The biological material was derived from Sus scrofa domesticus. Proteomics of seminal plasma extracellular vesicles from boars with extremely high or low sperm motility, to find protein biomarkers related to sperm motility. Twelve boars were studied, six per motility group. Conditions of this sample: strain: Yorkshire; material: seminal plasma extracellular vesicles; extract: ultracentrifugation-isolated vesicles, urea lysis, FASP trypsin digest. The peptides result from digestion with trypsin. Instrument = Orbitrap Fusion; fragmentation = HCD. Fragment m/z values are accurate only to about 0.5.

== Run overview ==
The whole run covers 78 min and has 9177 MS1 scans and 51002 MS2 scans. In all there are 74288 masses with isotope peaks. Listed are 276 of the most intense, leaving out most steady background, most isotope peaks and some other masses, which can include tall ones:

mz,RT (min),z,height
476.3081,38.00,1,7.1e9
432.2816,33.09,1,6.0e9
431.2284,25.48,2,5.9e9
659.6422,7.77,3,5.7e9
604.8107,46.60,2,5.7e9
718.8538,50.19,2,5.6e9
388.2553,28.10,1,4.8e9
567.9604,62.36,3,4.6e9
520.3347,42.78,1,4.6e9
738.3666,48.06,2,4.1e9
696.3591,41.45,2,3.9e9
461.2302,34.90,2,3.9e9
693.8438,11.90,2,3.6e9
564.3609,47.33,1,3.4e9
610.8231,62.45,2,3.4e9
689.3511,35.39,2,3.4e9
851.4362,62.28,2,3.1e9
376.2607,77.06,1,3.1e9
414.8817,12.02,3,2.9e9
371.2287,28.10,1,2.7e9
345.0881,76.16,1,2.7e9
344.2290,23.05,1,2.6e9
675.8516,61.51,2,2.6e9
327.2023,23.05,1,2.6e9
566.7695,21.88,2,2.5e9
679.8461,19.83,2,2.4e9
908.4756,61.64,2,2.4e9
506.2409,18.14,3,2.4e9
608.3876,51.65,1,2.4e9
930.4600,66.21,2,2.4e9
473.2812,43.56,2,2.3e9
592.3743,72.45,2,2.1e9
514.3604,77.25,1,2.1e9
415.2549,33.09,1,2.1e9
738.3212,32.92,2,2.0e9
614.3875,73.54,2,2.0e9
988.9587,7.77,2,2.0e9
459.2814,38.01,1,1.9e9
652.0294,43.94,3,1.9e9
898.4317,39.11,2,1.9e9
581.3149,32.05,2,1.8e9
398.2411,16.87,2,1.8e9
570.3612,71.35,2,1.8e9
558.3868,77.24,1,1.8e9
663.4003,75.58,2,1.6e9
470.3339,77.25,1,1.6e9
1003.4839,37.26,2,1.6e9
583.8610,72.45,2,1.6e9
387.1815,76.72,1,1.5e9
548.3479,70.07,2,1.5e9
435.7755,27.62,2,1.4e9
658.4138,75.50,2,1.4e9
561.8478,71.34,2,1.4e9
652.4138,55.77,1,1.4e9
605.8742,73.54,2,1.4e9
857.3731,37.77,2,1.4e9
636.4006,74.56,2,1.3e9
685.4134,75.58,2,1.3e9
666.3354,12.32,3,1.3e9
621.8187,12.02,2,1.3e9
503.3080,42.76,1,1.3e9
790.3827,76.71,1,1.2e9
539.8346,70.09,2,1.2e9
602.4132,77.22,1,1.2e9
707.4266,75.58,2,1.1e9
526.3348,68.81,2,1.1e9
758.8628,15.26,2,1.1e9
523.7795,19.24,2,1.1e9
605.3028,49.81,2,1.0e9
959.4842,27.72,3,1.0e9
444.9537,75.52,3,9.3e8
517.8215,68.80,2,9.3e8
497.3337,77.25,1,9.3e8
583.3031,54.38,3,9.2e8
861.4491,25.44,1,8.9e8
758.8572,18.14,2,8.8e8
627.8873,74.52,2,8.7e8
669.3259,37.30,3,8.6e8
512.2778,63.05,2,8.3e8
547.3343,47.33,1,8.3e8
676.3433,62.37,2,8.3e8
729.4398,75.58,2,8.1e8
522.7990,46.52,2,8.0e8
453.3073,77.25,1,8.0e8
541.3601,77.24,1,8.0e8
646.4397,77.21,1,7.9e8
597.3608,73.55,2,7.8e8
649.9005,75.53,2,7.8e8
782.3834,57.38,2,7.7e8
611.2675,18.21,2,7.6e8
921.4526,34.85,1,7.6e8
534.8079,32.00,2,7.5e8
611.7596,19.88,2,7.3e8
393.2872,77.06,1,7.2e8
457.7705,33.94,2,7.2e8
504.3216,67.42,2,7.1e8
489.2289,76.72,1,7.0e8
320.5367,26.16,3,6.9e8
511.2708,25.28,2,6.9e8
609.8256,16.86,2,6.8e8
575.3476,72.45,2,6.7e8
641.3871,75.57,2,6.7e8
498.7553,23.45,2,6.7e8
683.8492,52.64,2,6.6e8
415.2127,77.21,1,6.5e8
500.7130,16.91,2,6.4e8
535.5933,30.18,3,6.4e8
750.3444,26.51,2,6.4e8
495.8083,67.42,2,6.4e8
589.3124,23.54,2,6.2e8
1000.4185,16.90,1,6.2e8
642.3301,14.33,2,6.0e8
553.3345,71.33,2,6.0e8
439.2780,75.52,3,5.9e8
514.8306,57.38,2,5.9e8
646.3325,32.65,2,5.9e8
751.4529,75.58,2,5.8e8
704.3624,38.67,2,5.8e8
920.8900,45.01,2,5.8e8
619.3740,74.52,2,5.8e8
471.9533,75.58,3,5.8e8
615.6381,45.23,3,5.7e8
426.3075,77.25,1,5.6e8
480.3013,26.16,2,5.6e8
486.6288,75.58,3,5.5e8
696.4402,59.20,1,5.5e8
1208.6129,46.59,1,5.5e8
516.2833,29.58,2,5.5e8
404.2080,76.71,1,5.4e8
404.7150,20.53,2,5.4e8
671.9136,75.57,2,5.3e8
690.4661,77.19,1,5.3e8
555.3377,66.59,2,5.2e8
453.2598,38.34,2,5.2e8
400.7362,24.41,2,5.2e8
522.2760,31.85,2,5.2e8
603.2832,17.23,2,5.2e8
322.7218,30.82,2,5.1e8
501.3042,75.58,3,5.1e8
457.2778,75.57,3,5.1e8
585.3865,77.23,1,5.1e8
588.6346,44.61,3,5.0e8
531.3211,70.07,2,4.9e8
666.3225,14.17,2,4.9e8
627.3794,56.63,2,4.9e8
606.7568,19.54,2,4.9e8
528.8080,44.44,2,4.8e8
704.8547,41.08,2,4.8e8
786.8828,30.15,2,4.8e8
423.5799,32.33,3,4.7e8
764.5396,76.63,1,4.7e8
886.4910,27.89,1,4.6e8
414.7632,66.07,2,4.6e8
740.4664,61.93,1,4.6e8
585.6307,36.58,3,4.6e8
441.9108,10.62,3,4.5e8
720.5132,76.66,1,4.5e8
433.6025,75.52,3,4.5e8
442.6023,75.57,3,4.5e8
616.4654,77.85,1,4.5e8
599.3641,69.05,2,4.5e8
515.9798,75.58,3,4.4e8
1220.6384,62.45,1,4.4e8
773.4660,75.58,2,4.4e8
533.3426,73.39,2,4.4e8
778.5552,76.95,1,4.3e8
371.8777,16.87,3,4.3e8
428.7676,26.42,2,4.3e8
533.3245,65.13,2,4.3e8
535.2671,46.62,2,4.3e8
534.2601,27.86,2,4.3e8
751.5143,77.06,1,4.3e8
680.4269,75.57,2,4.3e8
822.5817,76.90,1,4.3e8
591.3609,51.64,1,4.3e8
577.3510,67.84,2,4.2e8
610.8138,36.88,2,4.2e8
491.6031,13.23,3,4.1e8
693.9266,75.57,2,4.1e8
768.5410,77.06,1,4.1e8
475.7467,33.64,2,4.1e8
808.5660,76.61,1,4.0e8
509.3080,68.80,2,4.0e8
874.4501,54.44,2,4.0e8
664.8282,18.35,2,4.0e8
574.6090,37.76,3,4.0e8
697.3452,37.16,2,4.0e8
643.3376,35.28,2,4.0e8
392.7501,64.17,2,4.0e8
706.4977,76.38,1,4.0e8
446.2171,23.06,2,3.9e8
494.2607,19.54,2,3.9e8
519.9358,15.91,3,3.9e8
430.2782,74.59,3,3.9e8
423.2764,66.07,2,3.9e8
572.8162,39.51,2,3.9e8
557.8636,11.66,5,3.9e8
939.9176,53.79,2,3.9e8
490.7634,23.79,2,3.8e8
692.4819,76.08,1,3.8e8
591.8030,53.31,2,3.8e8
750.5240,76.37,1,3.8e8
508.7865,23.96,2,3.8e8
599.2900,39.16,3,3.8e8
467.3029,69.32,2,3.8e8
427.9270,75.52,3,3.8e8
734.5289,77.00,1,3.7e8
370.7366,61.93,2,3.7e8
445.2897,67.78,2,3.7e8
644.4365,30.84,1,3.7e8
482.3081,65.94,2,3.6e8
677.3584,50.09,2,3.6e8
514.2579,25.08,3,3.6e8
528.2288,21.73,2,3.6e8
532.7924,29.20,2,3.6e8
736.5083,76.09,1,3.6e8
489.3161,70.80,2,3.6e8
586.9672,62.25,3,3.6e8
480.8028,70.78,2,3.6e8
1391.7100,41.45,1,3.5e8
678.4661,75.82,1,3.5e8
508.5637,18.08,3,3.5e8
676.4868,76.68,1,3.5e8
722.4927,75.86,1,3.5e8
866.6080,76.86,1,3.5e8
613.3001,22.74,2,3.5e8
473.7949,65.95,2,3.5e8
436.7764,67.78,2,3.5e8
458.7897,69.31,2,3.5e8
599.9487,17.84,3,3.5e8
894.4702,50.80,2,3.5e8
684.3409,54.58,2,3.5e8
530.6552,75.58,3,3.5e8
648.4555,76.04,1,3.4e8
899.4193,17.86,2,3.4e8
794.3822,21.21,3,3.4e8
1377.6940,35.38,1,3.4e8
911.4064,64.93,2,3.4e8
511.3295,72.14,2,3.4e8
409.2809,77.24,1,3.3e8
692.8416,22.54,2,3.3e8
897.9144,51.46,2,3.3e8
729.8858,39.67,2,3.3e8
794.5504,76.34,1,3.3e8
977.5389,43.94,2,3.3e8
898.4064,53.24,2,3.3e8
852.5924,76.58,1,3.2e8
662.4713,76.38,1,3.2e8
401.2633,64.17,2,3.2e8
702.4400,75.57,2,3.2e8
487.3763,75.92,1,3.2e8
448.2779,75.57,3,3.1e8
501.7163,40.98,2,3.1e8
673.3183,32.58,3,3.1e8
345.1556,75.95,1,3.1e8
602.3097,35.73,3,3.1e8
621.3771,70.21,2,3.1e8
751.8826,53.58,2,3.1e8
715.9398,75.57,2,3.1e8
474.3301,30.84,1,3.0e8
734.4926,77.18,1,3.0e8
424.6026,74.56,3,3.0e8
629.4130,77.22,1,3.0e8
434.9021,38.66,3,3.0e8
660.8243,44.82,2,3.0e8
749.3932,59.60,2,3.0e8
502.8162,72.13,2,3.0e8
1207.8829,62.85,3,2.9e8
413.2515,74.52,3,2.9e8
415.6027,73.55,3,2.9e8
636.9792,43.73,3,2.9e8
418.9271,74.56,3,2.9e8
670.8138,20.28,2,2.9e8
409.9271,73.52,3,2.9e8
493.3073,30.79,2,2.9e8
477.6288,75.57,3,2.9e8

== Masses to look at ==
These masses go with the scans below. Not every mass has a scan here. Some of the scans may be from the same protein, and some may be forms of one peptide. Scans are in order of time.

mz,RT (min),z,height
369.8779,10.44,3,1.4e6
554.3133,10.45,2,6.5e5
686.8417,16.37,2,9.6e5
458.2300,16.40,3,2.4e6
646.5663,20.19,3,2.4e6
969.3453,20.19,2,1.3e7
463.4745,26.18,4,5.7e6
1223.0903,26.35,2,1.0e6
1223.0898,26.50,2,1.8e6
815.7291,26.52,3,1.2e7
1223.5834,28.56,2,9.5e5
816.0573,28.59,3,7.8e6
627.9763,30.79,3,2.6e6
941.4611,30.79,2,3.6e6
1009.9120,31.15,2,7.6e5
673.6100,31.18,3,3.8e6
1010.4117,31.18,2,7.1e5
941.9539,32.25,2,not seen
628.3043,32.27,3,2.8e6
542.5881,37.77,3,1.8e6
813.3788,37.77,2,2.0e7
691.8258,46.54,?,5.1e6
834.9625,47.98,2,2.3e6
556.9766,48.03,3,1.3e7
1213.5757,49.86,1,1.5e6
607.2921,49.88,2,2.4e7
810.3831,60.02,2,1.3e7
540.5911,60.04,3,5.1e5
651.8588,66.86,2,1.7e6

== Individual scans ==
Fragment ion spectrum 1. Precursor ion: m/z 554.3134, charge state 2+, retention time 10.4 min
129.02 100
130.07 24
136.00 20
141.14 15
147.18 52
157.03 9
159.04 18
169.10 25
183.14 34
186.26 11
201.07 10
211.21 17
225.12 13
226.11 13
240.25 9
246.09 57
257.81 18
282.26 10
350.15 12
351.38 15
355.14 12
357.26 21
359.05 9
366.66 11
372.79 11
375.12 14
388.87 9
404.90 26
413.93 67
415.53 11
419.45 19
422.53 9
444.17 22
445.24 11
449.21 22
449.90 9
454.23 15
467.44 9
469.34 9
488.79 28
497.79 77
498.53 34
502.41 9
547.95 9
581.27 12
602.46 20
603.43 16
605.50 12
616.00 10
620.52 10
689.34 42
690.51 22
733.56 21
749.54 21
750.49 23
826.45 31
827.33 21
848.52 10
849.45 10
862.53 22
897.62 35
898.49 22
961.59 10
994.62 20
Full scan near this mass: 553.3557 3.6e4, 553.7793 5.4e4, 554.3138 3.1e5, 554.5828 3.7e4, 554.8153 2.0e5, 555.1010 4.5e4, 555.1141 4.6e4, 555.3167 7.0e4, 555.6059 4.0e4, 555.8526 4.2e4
Candidate peptides:
  LPAHSVQEVK (0.99)
Fragment annotation: 147.18 y1, 246.09 y2, 375.12 y3, 602.46 y5, 689.34 y6, 826.45 y7, 413.93 y7(2+), 897.62 y8, 994.62 y9, 497.79 y9(2+), 211.21 b2, 282.26 b3, 419.45 b4, 605.50 b6, 733.56 b7, 862.53 b8, 961.59 b9, 129.02 y1-H2O, 357.26 y3-H2O, 183.14 a2, 690.51 y6 iso1, 827.33 y7 iso1, 898.49 y8 iso1

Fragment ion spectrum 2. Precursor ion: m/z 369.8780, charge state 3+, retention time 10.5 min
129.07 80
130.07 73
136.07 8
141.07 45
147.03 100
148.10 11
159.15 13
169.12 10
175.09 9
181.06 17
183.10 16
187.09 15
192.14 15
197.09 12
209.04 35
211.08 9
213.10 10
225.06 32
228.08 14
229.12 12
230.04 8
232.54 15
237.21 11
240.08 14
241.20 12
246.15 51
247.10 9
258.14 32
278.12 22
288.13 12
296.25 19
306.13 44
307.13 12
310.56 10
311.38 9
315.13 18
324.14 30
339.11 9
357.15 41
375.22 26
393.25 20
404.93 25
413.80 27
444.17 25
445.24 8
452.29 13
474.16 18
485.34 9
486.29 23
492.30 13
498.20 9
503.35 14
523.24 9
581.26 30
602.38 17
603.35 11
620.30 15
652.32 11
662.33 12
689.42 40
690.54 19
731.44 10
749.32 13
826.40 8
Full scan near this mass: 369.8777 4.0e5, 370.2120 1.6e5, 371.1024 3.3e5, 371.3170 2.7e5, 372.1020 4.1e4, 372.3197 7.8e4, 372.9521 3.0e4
Same neutral mass as scan 1, in a different charge state and at about the same time. The peaks in common include that scan's b2, y1, y2, y3, y5, y6, y7 and y7(2+).
Candidate peptides:
  LPAHSVQEVK (0.99)
Fragment annotation: 147.03 y1, 246.15 y2, 375.22 y3, 503.35 y4, 602.38 y5, 689.42 y6, 826.40 y7, 413.80 y7(2+), 211.08 b2, 129.07 y1-H2O, 486.29 y4-NH3, 183.10 a2, 690.54 y6 iso1

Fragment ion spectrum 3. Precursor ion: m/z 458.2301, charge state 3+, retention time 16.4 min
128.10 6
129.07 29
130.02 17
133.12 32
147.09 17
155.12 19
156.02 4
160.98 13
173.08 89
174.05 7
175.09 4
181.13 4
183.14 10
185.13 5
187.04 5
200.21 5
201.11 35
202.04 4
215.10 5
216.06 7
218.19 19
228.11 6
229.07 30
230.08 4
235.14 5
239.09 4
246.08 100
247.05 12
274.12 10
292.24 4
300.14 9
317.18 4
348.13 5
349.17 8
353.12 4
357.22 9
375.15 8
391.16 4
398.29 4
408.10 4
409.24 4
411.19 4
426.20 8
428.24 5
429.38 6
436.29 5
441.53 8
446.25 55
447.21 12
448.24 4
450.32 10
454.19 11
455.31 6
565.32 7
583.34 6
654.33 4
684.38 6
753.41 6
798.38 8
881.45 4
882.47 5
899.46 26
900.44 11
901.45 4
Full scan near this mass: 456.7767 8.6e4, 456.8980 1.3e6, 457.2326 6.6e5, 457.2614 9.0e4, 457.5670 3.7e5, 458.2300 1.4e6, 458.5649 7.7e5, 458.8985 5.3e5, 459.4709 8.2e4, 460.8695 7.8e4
Candidate peptides:
  C(+57.02)LTVTNTHPMAK (0.99)
Fragment annotation: 147.09 y1, 218.19 y2, 349.17 y3, 446.25 y4, 583.34 y5, 684.38 y6, 229.07 y6(3+), 798.38 y7, 899.46 y8, 450.32 y8(2+), 274.12 b2, 375.15 b3, 129.07 y1-H2O, 201.11 y2-NH3, 428.24 y4-H2O, 565.32 y5-H2O, 881.45 y8-H2O, 357.22 b3-H2O, 133.12 a1, 246.08 a2, 447.21 y4 iso1, 900.44 y8 iso1

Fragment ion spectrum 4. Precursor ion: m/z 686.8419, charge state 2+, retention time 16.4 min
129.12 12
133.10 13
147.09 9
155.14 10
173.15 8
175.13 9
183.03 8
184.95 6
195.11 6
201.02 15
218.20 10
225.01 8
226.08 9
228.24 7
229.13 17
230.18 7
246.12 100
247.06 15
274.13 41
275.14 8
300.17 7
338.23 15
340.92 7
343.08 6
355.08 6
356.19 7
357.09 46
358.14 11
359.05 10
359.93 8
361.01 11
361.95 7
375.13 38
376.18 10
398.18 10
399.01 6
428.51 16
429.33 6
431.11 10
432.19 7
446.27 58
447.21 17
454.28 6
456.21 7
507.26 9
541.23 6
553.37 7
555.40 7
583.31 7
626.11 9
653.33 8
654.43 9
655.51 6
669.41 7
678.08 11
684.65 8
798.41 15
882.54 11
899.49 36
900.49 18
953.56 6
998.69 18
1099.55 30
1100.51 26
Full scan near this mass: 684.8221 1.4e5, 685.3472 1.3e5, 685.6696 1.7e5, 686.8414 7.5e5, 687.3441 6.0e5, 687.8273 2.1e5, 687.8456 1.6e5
Same neutral mass as scan 3, in a different charge state and at about the same time. The peaks in common include scan 3's b2, b3, y1, y2, y4, y5, y7 and y8.
Candidate peptides:
  C(+57.02)LTVTNTHPMAK (0.99)
Fragment annotation: 147.09 y1, 218.20 y2, 446.27 y4, 583.31 y5, 798.41 y7, 899.49 y8, 1099.55 y10, 274.13 b2, 375.13 b3, 129.12 y1-H2O, 357.09 b3-H2O, 456.21 b4-H2O, 133.10 a1, 246.12 a2, 678.08 p-H2O(2+), 358.14 b3-H2O iso1, 376.18 b3 iso1, 447.21 y4 iso1, 900.49 y8 iso1, 1100.51 y10 iso1

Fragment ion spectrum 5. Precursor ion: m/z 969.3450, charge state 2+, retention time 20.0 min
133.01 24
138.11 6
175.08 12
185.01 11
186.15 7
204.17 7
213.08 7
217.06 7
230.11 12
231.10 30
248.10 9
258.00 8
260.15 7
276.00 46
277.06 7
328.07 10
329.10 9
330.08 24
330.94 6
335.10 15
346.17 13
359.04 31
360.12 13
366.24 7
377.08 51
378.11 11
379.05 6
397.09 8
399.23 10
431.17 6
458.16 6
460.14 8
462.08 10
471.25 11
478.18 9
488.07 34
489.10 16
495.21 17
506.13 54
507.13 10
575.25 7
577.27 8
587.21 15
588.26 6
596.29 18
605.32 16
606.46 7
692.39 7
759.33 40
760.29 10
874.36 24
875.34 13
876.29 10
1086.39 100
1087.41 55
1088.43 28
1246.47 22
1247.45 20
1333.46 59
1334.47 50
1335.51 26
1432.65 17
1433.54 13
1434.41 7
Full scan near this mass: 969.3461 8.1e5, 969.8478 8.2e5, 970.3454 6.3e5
Candidate peptides:
  C(+57.02)DTEVSC(+57.02)PDDYTC(+57.02)C(+57.02)R (0.99)
Fragment annotation: 175.08 y1, 335.10 y2, 495.21 y3, 596.29 y4, 759.33 y5, 874.36 y6, 1086.39 y8, 1246.47 y9, 1333.46 y10, 1432.65 y11, 276.00 b2, 377.08 b3, 506.13 b4, 605.32 b5, 692.39 b6, 258.00 b2-H2O, 359.04 b3-H2O, 488.07 b4-H2O, 587.21 b5-H2O, 133.01 a1, 248.10 a2, 577.27 a5, 478.18 a4 or y3-NH3, 378.11 b3 iso1, 507.13 b4 iso1, 606.46 b5 iso1, 760.29 y5 iso1, 875.34 y6 iso1, 1087.41 y8 iso1, 1247.45 y9 iso1, 1334.47 y10 iso1, 1433.54 y11 iso1

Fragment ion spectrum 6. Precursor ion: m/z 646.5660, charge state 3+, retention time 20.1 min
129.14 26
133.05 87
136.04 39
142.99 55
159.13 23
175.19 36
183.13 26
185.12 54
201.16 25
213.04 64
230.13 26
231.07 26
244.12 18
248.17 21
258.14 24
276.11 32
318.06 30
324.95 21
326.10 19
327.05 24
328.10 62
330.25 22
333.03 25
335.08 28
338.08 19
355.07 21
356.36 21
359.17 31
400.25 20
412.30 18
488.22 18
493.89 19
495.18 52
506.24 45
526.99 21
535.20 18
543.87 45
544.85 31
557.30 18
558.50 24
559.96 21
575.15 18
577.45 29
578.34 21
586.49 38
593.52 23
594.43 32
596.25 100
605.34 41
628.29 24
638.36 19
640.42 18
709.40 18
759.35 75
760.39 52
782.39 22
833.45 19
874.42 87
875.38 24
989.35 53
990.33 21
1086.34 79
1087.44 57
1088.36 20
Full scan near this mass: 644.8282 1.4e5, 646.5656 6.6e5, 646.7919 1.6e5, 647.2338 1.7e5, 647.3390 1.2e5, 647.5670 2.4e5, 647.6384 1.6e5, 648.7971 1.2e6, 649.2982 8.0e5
Same neutral mass as scan 5, in a different charge state and at about the same time. The peaks in common include scan 5's b5, y1, y2, y3, y4, y5, y6 and y8.
Candidate peptides:
  C(+57.02)DTEVSC(+57.02)PDDYTC(+57.02)C(+57.02)R (0.99)
Fragment annotation: 175.19 y1, 335.08 y2, 495.18 y3, 596.25 y4, 759.35 y5, 874.42 y6, 989.35 y7, 1086.34 y8, 543.87 y8(2+), 276.11 b2, 506.24 b4, 605.34 b5, 258.14 b2-H2O, 359.17 b3-H2O, 488.22 b4-H2O, 133.05 a1, 248.17 y3(2+) or a2, 136.04 Y immonium, 875.38 y6 iso1, 990.33 y7 iso1, 1087.44 y8 iso1

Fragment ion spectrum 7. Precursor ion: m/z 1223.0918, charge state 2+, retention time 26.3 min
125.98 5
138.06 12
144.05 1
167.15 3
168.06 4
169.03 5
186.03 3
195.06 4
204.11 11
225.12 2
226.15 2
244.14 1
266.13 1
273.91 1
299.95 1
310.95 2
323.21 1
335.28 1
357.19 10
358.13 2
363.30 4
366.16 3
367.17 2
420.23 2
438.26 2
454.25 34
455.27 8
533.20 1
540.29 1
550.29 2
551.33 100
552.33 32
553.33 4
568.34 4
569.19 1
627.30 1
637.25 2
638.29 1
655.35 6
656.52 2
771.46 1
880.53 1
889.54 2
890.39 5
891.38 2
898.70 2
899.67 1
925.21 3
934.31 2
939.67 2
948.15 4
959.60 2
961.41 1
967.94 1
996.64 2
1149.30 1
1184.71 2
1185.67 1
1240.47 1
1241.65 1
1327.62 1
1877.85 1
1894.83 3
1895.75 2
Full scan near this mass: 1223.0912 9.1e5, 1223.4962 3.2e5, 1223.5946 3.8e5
Candidate peptides:
  ETSLHSPSNTSTSHSQGGVPPPAGI (0.90)
Fragment annotation: 357.19 y4, 454.25 y5, 551.33 y6, 939.67 y20(2+), 568.34 b5, 655.35 b6, 1894.83 b19, 948.15 b19(2+), 550.29 b5-H2O, 889.54 b18-H2O(2+), 358.13 y4 iso1, 455.27 y5 iso1, 552.33 y6 iso1, 569.19 b5 iso1, 656.52 b6 iso1, 1895.75 b19 iso1

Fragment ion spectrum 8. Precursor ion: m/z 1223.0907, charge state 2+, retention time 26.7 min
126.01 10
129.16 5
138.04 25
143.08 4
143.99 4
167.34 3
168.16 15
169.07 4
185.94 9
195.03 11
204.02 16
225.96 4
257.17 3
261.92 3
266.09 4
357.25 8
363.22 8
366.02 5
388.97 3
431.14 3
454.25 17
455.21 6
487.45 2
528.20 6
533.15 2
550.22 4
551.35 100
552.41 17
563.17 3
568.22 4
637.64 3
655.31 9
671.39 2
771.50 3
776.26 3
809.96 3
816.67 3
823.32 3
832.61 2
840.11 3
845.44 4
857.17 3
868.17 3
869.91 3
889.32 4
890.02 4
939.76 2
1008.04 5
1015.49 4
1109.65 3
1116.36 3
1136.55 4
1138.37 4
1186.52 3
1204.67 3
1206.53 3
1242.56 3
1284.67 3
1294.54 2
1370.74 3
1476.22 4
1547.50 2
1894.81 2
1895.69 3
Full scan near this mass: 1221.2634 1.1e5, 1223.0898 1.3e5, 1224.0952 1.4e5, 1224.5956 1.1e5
The same precursor as scan 7 and at about the same time. Shared peaks include that scan's b5, b6, b19, y4, y5 and y6.
Candidate peptides:
  ETSLHSPSNTSTSHSQGGVPPPAGI (0.90)
Fragment annotation: 357.25 y4, 454.25 y5, 551.35 y6, 1008.04 y21(2+), 431.14 b4, 568.22 b5, 655.31 b6, 1242.56 b12, 869.91 b17(2+), 1894.81 b19, 1186.52 y13-NH3, 550.22 b5-H2O, 455.21 y5 iso1, 552.41 y6 iso1, 1895.69 b19 iso1

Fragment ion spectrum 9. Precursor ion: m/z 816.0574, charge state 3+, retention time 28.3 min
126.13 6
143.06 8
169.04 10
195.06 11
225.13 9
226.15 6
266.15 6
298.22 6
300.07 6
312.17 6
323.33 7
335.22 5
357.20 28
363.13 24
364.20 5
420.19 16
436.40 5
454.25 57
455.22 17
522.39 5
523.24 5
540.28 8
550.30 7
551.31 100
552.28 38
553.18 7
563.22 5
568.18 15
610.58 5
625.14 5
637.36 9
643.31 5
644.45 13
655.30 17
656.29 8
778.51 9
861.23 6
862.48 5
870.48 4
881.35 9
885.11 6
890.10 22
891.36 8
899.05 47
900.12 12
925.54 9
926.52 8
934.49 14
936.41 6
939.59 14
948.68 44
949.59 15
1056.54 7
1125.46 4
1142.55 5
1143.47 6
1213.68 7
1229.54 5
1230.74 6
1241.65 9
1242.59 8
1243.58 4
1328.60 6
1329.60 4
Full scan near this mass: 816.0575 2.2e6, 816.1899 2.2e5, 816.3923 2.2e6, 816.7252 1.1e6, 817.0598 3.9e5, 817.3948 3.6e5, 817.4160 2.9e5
Against scan 7, the neutral mass is about 0.98 Da heavier. The peaks in common include that scan's b5, b6, y4, y5 and y6.
Candidate peptides:
  ETSLHSPSN(+0.98)TSTSHSQGGVPPPAGI (0.75)
  ETSLHSPSNTSTSHSQ(+0.98)GGVPPPAGI (0.10)
Fragment annotation (first sequence): 357.20 y4, 454.25 y5, 551.31 y6, 568.18 b5, 655.30 b6, 420.19 b8(2+), 1142.55 b11, 1243.58 b12, 870.48 b17(2+), 899.05 b18(2+), 948.68 b19(2+), 300.07 b3-H2O, 637.36 b6-H2O, 936.41 b9-H2O, 1125.46 b11-NH3, 890.10 b18-H2O(2+), 939.59 b19-H2O(2+), 540.28 a5, 455.22 y5 iso1, 552.28 y6 iso1, 656.29 b6 iso1

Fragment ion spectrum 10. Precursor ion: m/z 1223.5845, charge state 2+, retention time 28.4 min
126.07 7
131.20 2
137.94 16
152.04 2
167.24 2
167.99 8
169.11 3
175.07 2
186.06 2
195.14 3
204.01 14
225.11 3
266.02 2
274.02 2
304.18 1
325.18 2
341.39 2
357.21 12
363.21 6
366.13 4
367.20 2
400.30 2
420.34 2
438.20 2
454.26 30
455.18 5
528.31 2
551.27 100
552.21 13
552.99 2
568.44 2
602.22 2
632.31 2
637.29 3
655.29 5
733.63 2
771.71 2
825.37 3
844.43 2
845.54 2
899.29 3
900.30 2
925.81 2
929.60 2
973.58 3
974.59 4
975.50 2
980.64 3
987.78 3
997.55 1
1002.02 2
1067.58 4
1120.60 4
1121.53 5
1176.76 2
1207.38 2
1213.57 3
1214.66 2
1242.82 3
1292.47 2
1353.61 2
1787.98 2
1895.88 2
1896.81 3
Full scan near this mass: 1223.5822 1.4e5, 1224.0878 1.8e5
Candidate peptides:
  ETSLHSPSNTSTSHSQ(+0.98)GGVPPPAGI (0.50)
  ETSLHSPSN(+0.98)TSTSHSQGGVPPPAGI (0.35)
Fragment annotation (first sequence): 357.21 y4, 454.26 y5, 551.27 y6, 980.64 y11, 568.44 b5, 655.29 b6, 1895.88 b19, 637.29 b6-H2O, 455.18 y5 iso1, 552.21 y6 iso1, 1896.81 b19 iso1

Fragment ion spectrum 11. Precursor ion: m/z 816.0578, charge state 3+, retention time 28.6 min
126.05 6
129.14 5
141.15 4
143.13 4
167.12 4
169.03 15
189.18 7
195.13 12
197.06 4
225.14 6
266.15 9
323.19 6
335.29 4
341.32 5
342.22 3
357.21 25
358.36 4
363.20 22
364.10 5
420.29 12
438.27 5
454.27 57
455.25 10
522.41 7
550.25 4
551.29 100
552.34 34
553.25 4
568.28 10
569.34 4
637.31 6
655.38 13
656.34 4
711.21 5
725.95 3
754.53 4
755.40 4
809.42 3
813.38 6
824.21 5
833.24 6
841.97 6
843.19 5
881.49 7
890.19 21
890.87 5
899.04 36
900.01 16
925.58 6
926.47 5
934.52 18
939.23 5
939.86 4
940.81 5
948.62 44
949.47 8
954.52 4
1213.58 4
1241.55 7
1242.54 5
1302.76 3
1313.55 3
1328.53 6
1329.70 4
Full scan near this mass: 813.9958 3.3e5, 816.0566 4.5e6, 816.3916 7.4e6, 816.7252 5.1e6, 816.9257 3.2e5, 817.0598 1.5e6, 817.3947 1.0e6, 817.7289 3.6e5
Relative to scan 7, the neutral mass is about 0.98 Da heavier. Recurring here: scan 7's b5, b6, b19(2+), y4, y5 and y6.
Candidate peptides:
  ETSLHSPSN(+0.98)TSTSHSQGGVPPPAGI (0.65)
  ETSLHSPSNTSTSHSQ(+0.98)GGVPPPAGI (0.15)
Fragment annotation (first sequence): 189.18 y2, 357.21 y4, 454.27 y5, 551.29 y6, 568.28 b5, 655.38 b6, 420.29 b8(2+), 954.52 b9, 841.97 b16(2+), 899.04 b18(2+), 948.62 b19(2+), 637.31 b6-H2O, 1313.55 b13-NH3, 890.19 b18-H2O(2+), 358.36 y4 iso1, 455.25 y5 iso1, 552.34 y6 iso1, 569.34 b5 iso1, 656.34 b6 iso1

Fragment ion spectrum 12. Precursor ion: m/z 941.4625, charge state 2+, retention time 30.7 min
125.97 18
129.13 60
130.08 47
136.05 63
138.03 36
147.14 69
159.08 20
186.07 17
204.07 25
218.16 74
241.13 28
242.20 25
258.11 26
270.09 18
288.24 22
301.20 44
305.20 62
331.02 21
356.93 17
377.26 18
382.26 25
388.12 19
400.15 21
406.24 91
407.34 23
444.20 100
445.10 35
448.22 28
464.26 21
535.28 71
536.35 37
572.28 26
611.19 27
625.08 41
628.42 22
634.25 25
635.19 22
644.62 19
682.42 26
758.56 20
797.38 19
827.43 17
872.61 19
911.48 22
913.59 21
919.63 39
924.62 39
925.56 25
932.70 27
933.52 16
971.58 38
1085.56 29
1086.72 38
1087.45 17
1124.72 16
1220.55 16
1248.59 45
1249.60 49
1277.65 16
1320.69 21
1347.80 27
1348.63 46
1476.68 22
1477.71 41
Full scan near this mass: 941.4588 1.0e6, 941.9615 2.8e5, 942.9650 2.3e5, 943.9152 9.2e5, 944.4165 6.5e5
Candidate peptides:
  TRADQWNVNYVETSAK (0.99)
Fragment annotation: 147.14 y1, 218.16 y2, 305.20 y3, 406.24 y4, 535.28 y5, 634.25 y6, 797.38 y7, 911.48 y8, 1124.72 y10, 258.11 b2, 444.20 b4, 572.28 b5, 971.58 b8, 1085.56 b9, 1248.59 b10, 625.08 b10(2+), 1347.80 b11, 1476.68 b12, 129.13 y1-H2O, 288.24 y3-NH3, 241.13 b2-NH3, 301.20 a3, 1220.55 a10, 932.70 p-H2O(2+), 136.05 Y immonium, 159.08 W immonium, 407.34 y4 iso1, 445.10 b4 iso1

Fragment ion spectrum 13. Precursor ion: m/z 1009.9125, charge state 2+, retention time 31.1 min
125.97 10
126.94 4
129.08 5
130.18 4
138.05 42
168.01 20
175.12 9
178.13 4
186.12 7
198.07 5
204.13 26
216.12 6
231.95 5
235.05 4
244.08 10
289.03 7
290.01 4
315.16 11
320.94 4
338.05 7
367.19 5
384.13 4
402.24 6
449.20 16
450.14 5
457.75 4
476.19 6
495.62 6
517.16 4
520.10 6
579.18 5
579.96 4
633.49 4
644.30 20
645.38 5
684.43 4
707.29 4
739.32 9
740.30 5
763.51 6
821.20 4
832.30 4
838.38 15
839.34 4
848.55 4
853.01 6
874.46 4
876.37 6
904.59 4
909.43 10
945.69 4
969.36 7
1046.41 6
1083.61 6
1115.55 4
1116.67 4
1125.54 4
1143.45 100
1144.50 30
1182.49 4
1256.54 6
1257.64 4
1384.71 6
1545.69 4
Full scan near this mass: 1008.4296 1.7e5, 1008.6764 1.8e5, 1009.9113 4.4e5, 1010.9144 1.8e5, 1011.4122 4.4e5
Candidate peptides:
  GWAC(+57.02)C(+57.02)QLPHAVC(+57.02)C(+57.02)EDR (0.99)
Fragment annotation: 175.12 y1, 579.18 y4, 739.32 y5, 838.38 y6, 909.43 y7, 1046.41 y8, 1143.45 y9, 1256.54 y10, 1384.71 y11, 853.01 y13(2+), 244.08 b2, 315.16 b3, 876.37 b7, 402.24 y3-NH3, 1125.54 y9-H2O, 216.12 a2, 740.30 y5 iso1, 839.34 y6 iso1, 1144.50 y9 iso1, 1257.64 y10 iso1

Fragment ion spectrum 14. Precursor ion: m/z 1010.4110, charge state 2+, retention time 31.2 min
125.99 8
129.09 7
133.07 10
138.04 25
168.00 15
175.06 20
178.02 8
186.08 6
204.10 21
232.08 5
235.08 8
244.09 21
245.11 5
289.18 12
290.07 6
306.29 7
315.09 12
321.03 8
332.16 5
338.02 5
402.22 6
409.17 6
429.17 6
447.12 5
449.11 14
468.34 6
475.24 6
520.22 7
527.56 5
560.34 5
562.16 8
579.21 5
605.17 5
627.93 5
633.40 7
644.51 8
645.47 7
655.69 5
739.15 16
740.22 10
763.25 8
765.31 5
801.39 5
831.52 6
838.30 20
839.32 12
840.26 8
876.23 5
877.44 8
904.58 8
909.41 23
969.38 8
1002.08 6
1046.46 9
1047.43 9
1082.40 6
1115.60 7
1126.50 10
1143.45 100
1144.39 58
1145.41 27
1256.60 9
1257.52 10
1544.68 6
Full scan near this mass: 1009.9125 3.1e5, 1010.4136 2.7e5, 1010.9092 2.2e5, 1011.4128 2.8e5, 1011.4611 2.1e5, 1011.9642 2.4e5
Candidate peptides:
  GWAC(+57.02)C(+57.02)QLPHAVC(+57.02)C(+57.02)EDR via the M+1 peak (0.99)
Fragment annotation: 175.06 y1, 579.21 y4, 739.15 y5, 838.30 y6, 909.41 y7, 1046.46 y8, 1143.45 y9, 1256.60 y10, 1544.68 y12, 244.09 b2, 315.09 b3, 475.24 b4, 763.25 b6, 876.23 b7, 402.22 y3-NH3, 562.16 y4-NH3, 1126.50 y9-NH3, 447.12 a4, 1082.40 a9, 740.22 y5 iso1, 839.32 y6 iso1, 1144.39 y9 iso1

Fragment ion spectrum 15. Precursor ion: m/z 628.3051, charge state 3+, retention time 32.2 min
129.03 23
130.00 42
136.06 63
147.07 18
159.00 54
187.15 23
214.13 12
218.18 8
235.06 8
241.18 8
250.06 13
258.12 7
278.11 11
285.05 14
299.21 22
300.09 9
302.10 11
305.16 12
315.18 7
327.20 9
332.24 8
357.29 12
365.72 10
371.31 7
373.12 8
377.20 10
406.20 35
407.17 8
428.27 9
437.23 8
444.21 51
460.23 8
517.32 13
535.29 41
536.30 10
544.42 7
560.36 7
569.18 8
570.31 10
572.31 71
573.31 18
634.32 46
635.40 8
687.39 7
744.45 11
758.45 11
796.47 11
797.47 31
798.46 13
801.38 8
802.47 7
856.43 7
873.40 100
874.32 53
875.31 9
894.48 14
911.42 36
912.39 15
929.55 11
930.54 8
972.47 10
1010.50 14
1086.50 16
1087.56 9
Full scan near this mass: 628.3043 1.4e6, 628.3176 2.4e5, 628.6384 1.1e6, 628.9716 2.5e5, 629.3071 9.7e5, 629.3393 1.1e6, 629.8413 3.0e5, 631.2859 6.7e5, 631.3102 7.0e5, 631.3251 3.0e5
Compared with scan 12, this peptide measures about 0.98 Da heavier. Recurring here: scan 12's y1, y2, y3, y4, y5, y6, y7 and y8.
Candidate peptides:
  TRADQWN(+0.98)VNYVETSAK (0.95)
Fragment annotation: 147.07 y1, 218.18 y2, 305.16 y3, 406.20 y4, 535.29 y5, 634.32 y6, 797.47 y7, 911.42 y8, 1010.50 y9, 258.12 b2, 444.21 b4, 572.31 b5, 758.45 b6, 873.40 b7, 437.23 b7(2+), 972.47 b8, 1086.50 b9, 517.32 y5-H2O, 241.18 b2-NH3, 856.43 b7-NH3, 130.00 b2(2+) or y1-NH3, 136.06 Y immonium, 159.00 W immonium, 407.17 y4 iso1, 536.30 y5 iso1, 573.31 b5 iso1, 635.40 y6 iso1, 798.46 y7 iso1, 874.32 b7 iso1, 912.39 y8 iso1, 1087.56 b9 iso1

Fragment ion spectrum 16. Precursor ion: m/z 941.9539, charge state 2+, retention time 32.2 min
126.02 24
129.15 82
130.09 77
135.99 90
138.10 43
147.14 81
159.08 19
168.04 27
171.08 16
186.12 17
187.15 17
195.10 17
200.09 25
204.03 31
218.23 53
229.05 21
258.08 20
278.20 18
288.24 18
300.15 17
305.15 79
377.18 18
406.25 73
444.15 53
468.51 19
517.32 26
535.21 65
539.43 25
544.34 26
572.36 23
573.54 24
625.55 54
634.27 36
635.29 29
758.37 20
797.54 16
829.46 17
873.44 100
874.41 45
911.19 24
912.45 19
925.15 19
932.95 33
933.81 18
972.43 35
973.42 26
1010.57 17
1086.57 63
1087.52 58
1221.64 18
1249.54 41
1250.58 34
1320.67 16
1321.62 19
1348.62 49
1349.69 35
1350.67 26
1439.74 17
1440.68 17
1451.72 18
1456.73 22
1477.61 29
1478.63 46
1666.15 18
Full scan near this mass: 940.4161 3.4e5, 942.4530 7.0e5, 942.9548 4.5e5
The same neutral mass as scan 15, at another charge and at about the same time. Shared peaks include that scan's y1, y2, y3, y4, y5, y6, y7 and y9.
Candidate peptides:
  TRADQWN(+0.98)VNYVETSAK (0.98)
Fragment annotation: 147.14 y1, 218.23 y2, 305.15 y3, 406.25 y4, 535.21 y5, 634.27 y6, 797.54 y7, 1010.57 y9, 1439.74 y12, 258.08 b2, 444.15 b4, 572.36 b5, 758.37 b6, 873.44 b7, 972.43 b8, 1086.57 b9, 1249.54 b10, 625.55 b10(2+), 1348.62 b11, 1477.61 b12, 129.15 y1-H2O, 200.09 y2-H2O, 288.24 y3-NH3, 517.32 y5-H2O, 544.34 a5, 932.95 p-H2O(2+), 135.99 Y immonium, 159.08 W immonium, 874.41 b7 iso1, 973.42 b8 iso1, 1250.58 b10 iso1, 1349.69 b11 iso1, 1440.68 y12 iso1

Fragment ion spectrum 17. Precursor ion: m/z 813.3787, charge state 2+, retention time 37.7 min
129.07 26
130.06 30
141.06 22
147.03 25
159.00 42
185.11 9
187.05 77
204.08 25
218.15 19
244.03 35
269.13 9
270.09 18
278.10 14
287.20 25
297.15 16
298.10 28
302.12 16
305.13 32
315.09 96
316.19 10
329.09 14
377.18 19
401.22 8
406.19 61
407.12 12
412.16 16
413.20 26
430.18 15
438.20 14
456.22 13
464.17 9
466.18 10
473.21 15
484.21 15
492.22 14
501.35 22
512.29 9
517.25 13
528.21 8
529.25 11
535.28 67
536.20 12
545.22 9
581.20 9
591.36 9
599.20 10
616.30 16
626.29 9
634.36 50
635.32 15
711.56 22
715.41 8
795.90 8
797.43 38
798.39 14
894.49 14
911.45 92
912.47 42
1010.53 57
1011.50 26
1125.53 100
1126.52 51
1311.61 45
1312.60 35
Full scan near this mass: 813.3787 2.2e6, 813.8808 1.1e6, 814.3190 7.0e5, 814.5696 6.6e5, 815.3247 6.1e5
Against scan 16, the neutral mass is about 257.15 Da lighter. Shared peaks include that scan's y1, y2, y3, y4, y5, y6, y7 and y9. Moved by the same mass: that scan's b4 to 187.05 (b2 here), b5 to 315.09 (b3 here), b8 to 715.41 (b6 here).
Candidate peptides:
  ADQWN(+0.98)VNYVETSAK (0.98)
Fragment annotation: 147.03 y1, 218.15 y2, 305.13 y3, 406.19 y4, 535.28 y5, 634.36 y6, 797.43 y7, 911.45 y8, 456.22 y8(2+), 1010.53 y9, 1125.53 y10, 1311.61 y11, 187.05 b2, 315.09 b3, 715.41 b6, 129.07 y1-H2O, 130.06 y1-NH3, 517.25 y5-H2O, 297.15 b3-H2O, 298.10 b3-NH3, 484.21 b4-NH3, 599.20 b5-NH3, 473.21 a4, 287.20 a3 or y3-H2O, 616.30 b5 or y6-H2O, 407.12 y4 iso1, 536.20 y5 iso1, 635.32 y6 iso1, 798.39 y7 iso1, 912.47 y8 iso1, 1011.50 y9 iso1, 1126.52 y10 iso1, 1312.60 y11 iso1

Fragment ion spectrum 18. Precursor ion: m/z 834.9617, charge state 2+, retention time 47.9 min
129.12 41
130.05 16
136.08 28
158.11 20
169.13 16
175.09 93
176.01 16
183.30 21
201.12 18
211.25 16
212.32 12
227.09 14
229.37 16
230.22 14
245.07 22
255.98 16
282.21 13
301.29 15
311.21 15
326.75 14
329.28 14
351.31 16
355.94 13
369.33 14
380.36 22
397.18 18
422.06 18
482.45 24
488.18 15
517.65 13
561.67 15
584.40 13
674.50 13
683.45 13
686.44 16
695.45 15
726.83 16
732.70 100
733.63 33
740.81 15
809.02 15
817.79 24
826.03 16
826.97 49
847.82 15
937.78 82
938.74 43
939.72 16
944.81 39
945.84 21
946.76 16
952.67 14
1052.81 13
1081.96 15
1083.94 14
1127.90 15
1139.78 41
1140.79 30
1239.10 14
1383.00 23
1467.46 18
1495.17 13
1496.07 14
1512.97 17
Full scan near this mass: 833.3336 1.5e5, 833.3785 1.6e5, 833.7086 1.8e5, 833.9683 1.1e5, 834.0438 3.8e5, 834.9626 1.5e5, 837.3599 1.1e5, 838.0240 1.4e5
Candidate peptides:
  IPASLSRPDLLAMER (0.99)
Fragment annotation: 175.09 y1, 732.70 y6, 847.82 y7, 944.81 y8, 211.25 b2, 282.21 b3, 369.33 b4, 482.45 b5, 937.78 b9, 1495.17 b14, 351.31 b4-H2O, 183.30 a2, 826.03 p-H2O(2+), 733.63 y6 iso1, 938.74 b9 iso1, 945.84 y8 iso1, 1496.07 b14 iso1

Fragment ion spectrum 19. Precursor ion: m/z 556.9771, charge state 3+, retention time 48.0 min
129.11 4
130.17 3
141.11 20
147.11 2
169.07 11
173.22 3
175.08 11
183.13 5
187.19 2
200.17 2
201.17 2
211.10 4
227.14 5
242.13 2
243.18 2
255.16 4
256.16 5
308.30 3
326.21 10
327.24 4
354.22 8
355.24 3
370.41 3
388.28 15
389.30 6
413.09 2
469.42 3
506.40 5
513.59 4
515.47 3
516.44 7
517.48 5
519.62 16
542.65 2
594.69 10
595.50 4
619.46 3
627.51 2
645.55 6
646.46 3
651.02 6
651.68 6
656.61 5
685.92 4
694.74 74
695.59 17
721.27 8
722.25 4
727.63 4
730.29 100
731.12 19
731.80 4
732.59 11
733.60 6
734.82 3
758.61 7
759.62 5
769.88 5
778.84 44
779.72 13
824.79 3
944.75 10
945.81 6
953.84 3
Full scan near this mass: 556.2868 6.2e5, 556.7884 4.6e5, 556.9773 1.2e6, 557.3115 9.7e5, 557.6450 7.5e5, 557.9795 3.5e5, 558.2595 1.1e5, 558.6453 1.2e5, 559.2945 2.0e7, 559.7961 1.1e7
The same neutral mass as scan 18, at another charge and at about the same time. The peaks in common include that scan's y1, y6 and y8.
Candidate peptides:
  IPASLSRPDLLAMER (0.99)
Fragment annotation: 175.08 y1, 506.40 y4, 619.46 y5, 732.59 y6, 944.75 y8, 594.69 y10(2+), 651.02 y11(2+), 694.74 y12(2+), 730.29 y13(2+), 778.84 y14(2+), 519.62 y14(3+), 469.42 b9(2+), 733.60 y6 iso1, 945.81 y8 iso1

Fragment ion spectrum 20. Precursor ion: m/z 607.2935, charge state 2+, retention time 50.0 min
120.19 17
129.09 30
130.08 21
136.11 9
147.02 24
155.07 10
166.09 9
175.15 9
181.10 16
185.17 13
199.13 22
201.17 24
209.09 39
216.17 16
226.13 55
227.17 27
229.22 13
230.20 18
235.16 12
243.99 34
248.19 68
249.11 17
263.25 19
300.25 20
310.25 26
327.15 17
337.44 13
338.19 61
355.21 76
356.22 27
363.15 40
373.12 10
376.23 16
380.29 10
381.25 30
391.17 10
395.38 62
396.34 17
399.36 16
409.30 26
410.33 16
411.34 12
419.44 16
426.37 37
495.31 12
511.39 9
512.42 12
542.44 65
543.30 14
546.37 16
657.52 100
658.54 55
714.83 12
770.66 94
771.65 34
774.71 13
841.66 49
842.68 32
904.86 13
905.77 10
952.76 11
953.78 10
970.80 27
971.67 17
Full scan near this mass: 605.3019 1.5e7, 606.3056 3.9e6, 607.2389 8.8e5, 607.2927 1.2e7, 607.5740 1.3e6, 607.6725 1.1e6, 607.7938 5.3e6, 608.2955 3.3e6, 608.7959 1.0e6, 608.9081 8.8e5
Candidate peptides:
  ENEAIDFFTK (0.99)
Fragment annotation: 248.19 y2, 395.38 y3, 542.44 y4, 657.52 y5, 770.66 y6, 841.66 y7, 970.80 y8, 243.99 b2, 373.12 b3, 129.09 y1-H2O, 230.20 y2-H2O, 226.13 b2-H2O, 355.21 b3-H2O, 426.37 b4-H2O, 216.17 a2, 120.19 F immonium, 396.34 y3 iso1, 543.30 y4 iso1, 658.54 y5 iso1, 771.65 y6 iso1, 842.68 y7 iso1, 971.67 y8 iso1

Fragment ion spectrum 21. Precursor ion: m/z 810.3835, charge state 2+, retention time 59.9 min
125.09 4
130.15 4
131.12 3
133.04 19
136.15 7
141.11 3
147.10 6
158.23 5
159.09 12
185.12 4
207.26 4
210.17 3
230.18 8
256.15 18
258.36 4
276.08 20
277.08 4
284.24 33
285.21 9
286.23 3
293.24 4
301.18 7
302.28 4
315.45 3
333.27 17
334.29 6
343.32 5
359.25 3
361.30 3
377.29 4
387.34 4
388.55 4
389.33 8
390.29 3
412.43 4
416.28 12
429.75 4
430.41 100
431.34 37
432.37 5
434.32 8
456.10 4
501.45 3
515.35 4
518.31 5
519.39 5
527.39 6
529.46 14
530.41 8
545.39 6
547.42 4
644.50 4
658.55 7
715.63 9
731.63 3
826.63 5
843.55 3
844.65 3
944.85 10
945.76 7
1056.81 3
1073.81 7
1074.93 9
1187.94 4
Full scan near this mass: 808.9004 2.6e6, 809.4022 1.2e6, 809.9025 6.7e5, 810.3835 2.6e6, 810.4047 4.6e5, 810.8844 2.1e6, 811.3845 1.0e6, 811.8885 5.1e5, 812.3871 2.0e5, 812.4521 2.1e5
Candidate peptides:
  GTC(+57.02)DLETQWVPWK (0.99)
Fragment annotation: 147.10 y1, 333.27 y2, 430.41 y3, 529.46 y4, 715.63 y5, 843.55 y6, 944.85 y7, 731.63 y11(2+), 434.32 b4, 547.42 b5, 130.15 y1-NH3, 412.43 y3-H2O, 826.63 y6-NH3, 141.11 b2-H2O, 301.18 b3-H2O, 416.28 b4-H2O, 431.34 y3 iso1, 945.76 y7 iso1

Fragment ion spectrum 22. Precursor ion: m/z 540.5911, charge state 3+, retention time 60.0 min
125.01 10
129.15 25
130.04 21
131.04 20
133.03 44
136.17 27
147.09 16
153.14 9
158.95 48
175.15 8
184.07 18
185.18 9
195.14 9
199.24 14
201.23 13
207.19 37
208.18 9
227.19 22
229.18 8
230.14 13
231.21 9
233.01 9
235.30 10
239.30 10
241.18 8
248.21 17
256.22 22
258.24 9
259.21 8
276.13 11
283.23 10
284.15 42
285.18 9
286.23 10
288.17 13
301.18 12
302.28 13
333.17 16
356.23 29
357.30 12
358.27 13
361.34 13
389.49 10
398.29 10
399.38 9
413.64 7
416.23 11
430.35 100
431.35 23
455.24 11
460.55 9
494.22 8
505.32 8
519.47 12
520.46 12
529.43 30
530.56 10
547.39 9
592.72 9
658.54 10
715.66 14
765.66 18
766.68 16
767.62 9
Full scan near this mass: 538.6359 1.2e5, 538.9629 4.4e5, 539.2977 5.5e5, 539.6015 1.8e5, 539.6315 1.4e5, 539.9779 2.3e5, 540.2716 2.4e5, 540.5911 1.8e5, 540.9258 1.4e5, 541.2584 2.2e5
The same neutral mass as scan 21, at another charge and at about the same time. Shared peaks include that scan's b5, y1, y2, y3 and y4.
Candidate peptides:
  GTC(+57.02)DLETQWVPWK (0.99)
Fragment annotation: 147.09 y1, 333.17 y2, 430.35 y3, 529.43 y4, 547.39 b5, 389.49 b7(2+), 129.15 y1-H2O, 301.18 b3-H2O, 431.35 y3 iso1, 530.56 y4 iso1

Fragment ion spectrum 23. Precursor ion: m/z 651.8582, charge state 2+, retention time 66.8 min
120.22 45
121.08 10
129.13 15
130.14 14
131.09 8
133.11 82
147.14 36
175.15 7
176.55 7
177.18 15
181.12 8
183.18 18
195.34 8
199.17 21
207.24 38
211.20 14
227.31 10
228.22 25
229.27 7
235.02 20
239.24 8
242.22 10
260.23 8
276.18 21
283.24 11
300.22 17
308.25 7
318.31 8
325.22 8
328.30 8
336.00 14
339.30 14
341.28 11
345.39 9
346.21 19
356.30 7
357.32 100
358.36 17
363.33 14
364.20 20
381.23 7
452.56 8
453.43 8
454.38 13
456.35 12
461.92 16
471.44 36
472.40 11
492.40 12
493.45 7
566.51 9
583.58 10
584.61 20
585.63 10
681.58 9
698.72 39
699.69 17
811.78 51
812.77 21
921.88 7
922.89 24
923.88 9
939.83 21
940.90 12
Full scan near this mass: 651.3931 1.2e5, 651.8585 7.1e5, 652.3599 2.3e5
Candidate peptides:
  (+42.01)-SSFQLNLNPLK (0.99)
Fragment annotation: 147.14 y1, 260.23 y2, 357.32 y3, 471.44 y4, 584.61 y5, 698.72 y6, 811.78 y7, 939.83 y8, 364.20 b3, 492.40 b4, 454.38 y4-NH3, 681.58 y6-NH3, 199.17 b2-H2O, 346.21 b3-H2O, 120.22 F immonium, 358.36 y3 iso1, 472.40 y4 iso1, 585.63 y5 iso1, 699.69 y6 iso1, 812.77 y7 iso1, 940.90 y8 iso1

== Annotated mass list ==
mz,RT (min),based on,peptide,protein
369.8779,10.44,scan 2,LPAHSVQEVK,Granulin (A0A8D1HG77)
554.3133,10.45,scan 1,LPAHSVQEVK,Granulin (A0A8D1HG77)
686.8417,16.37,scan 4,C(+57.02)LTVTNTHPMAK,Granulin (A0A8D1HG77)
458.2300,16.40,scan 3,C(+57.02)LTVTNTHPMAK,Granulin (A0A8D1HG77)
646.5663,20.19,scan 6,C(+57.02)DTEVSC(+57.02)PDDYTC(+57.02)C(+57.02)R,Granulin (A0A8D1HG77)
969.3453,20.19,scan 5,C(+57.02)DTEVSC(+57.02)PDDYTC(+57.02)C(+57.02)R,Granulin (A0A8D1HG77)
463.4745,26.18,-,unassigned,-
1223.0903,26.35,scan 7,ETSLHSPSNTSTSHSQGGVPPPAGI,SYPL1
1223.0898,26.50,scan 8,ETSLHSPSNTSTSHSQGGVPPPAGI,SYPL1
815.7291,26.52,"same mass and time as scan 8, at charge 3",ETSLHSPSNTSTSHSQGGVPPPAGI,SYPL1
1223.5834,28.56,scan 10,ETSLHSPSNTSTSHSQ(+0.98)GGVPPPAGI (site uncertain),SYPL1
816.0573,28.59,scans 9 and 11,ETSLHSPSN(+0.98)TSTSHSQGGVPPPAGI (site uncertain),SYPL1
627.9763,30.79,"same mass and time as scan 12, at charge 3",TRADQWNVNYVETSAK,RALA
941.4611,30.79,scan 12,TRADQWNVNYVETSAK,RALA
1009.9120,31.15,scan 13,GWAC(+57.02)C(+57.02)QLPHAVC(+57.02)C(+57.02)EDR,Granulin (A0A8D1HG77)
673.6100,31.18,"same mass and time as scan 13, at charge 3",GWAC(+57.02)C(+57.02)QLPHAVC(+57.02)C(+57.02)EDR,Granulin (A0A8D1HG77)
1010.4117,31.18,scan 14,GWAC(+57.02)C(+57.02)QLPHAVC(+57.02)C(+57.02)EDR via the M+1 peak,Granulin (A0A8D1HG77)
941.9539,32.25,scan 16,TRADQWN(+0.98)VNYVETSAK,RALA
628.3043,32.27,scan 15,TRADQWN(+0.98)VNYVETSAK,RALA
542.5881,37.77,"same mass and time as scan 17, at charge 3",ADQWN(+0.98)VNYVETSAK,RALA
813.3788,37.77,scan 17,ADQWN(+0.98)VNYVETSAK,RALA
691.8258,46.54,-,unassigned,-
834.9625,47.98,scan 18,IPASLSRPDLLAMER,Granulin (A0A8D1HG77)
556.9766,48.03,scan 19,IPASLSRPDLLAMER,Granulin (A0A8D1HG77)
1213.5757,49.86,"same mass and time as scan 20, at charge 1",ENEAIDFFTK,Granulin (A0A8D1HG77)
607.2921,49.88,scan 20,ENEAIDFFTK,Granulin (A0A8D1HG77)
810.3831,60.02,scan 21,GTC(+57.02)DLETQWVPWK,Granulin (A0A8D1HG77)
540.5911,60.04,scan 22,GTC(+57.02)DLETQWVPWK,Granulin (A0A8D1HG77)
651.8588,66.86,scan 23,(+42.01)-SSFQLNLNPLK,SYPL1

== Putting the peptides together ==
- Scans 1, 2, 3, 4, 5, 6, 13, 14, 18, 19, 20, 21 and 22: 7 peptides of Granulin (A0A8D1HG77). These scans cover residues 251-262, 331-365, 400-412, 415-429 and 531-546 of its 693 residues.
- Scans 7, 8, 9, 10 and 23: 2 peptides of Synaptophysin like 1 (SYPL1, A0A8W4FCL5). These scans cover residues 90-100 and 305-329 of its 329 residues. Scan 11 may belong here too.
- Scans 12, 15, 16 and 17: 2 peptides of small monomeric GTPase (RALA, A0A8D0TBS4). These scans cover residues 144-159 of its 206 residues.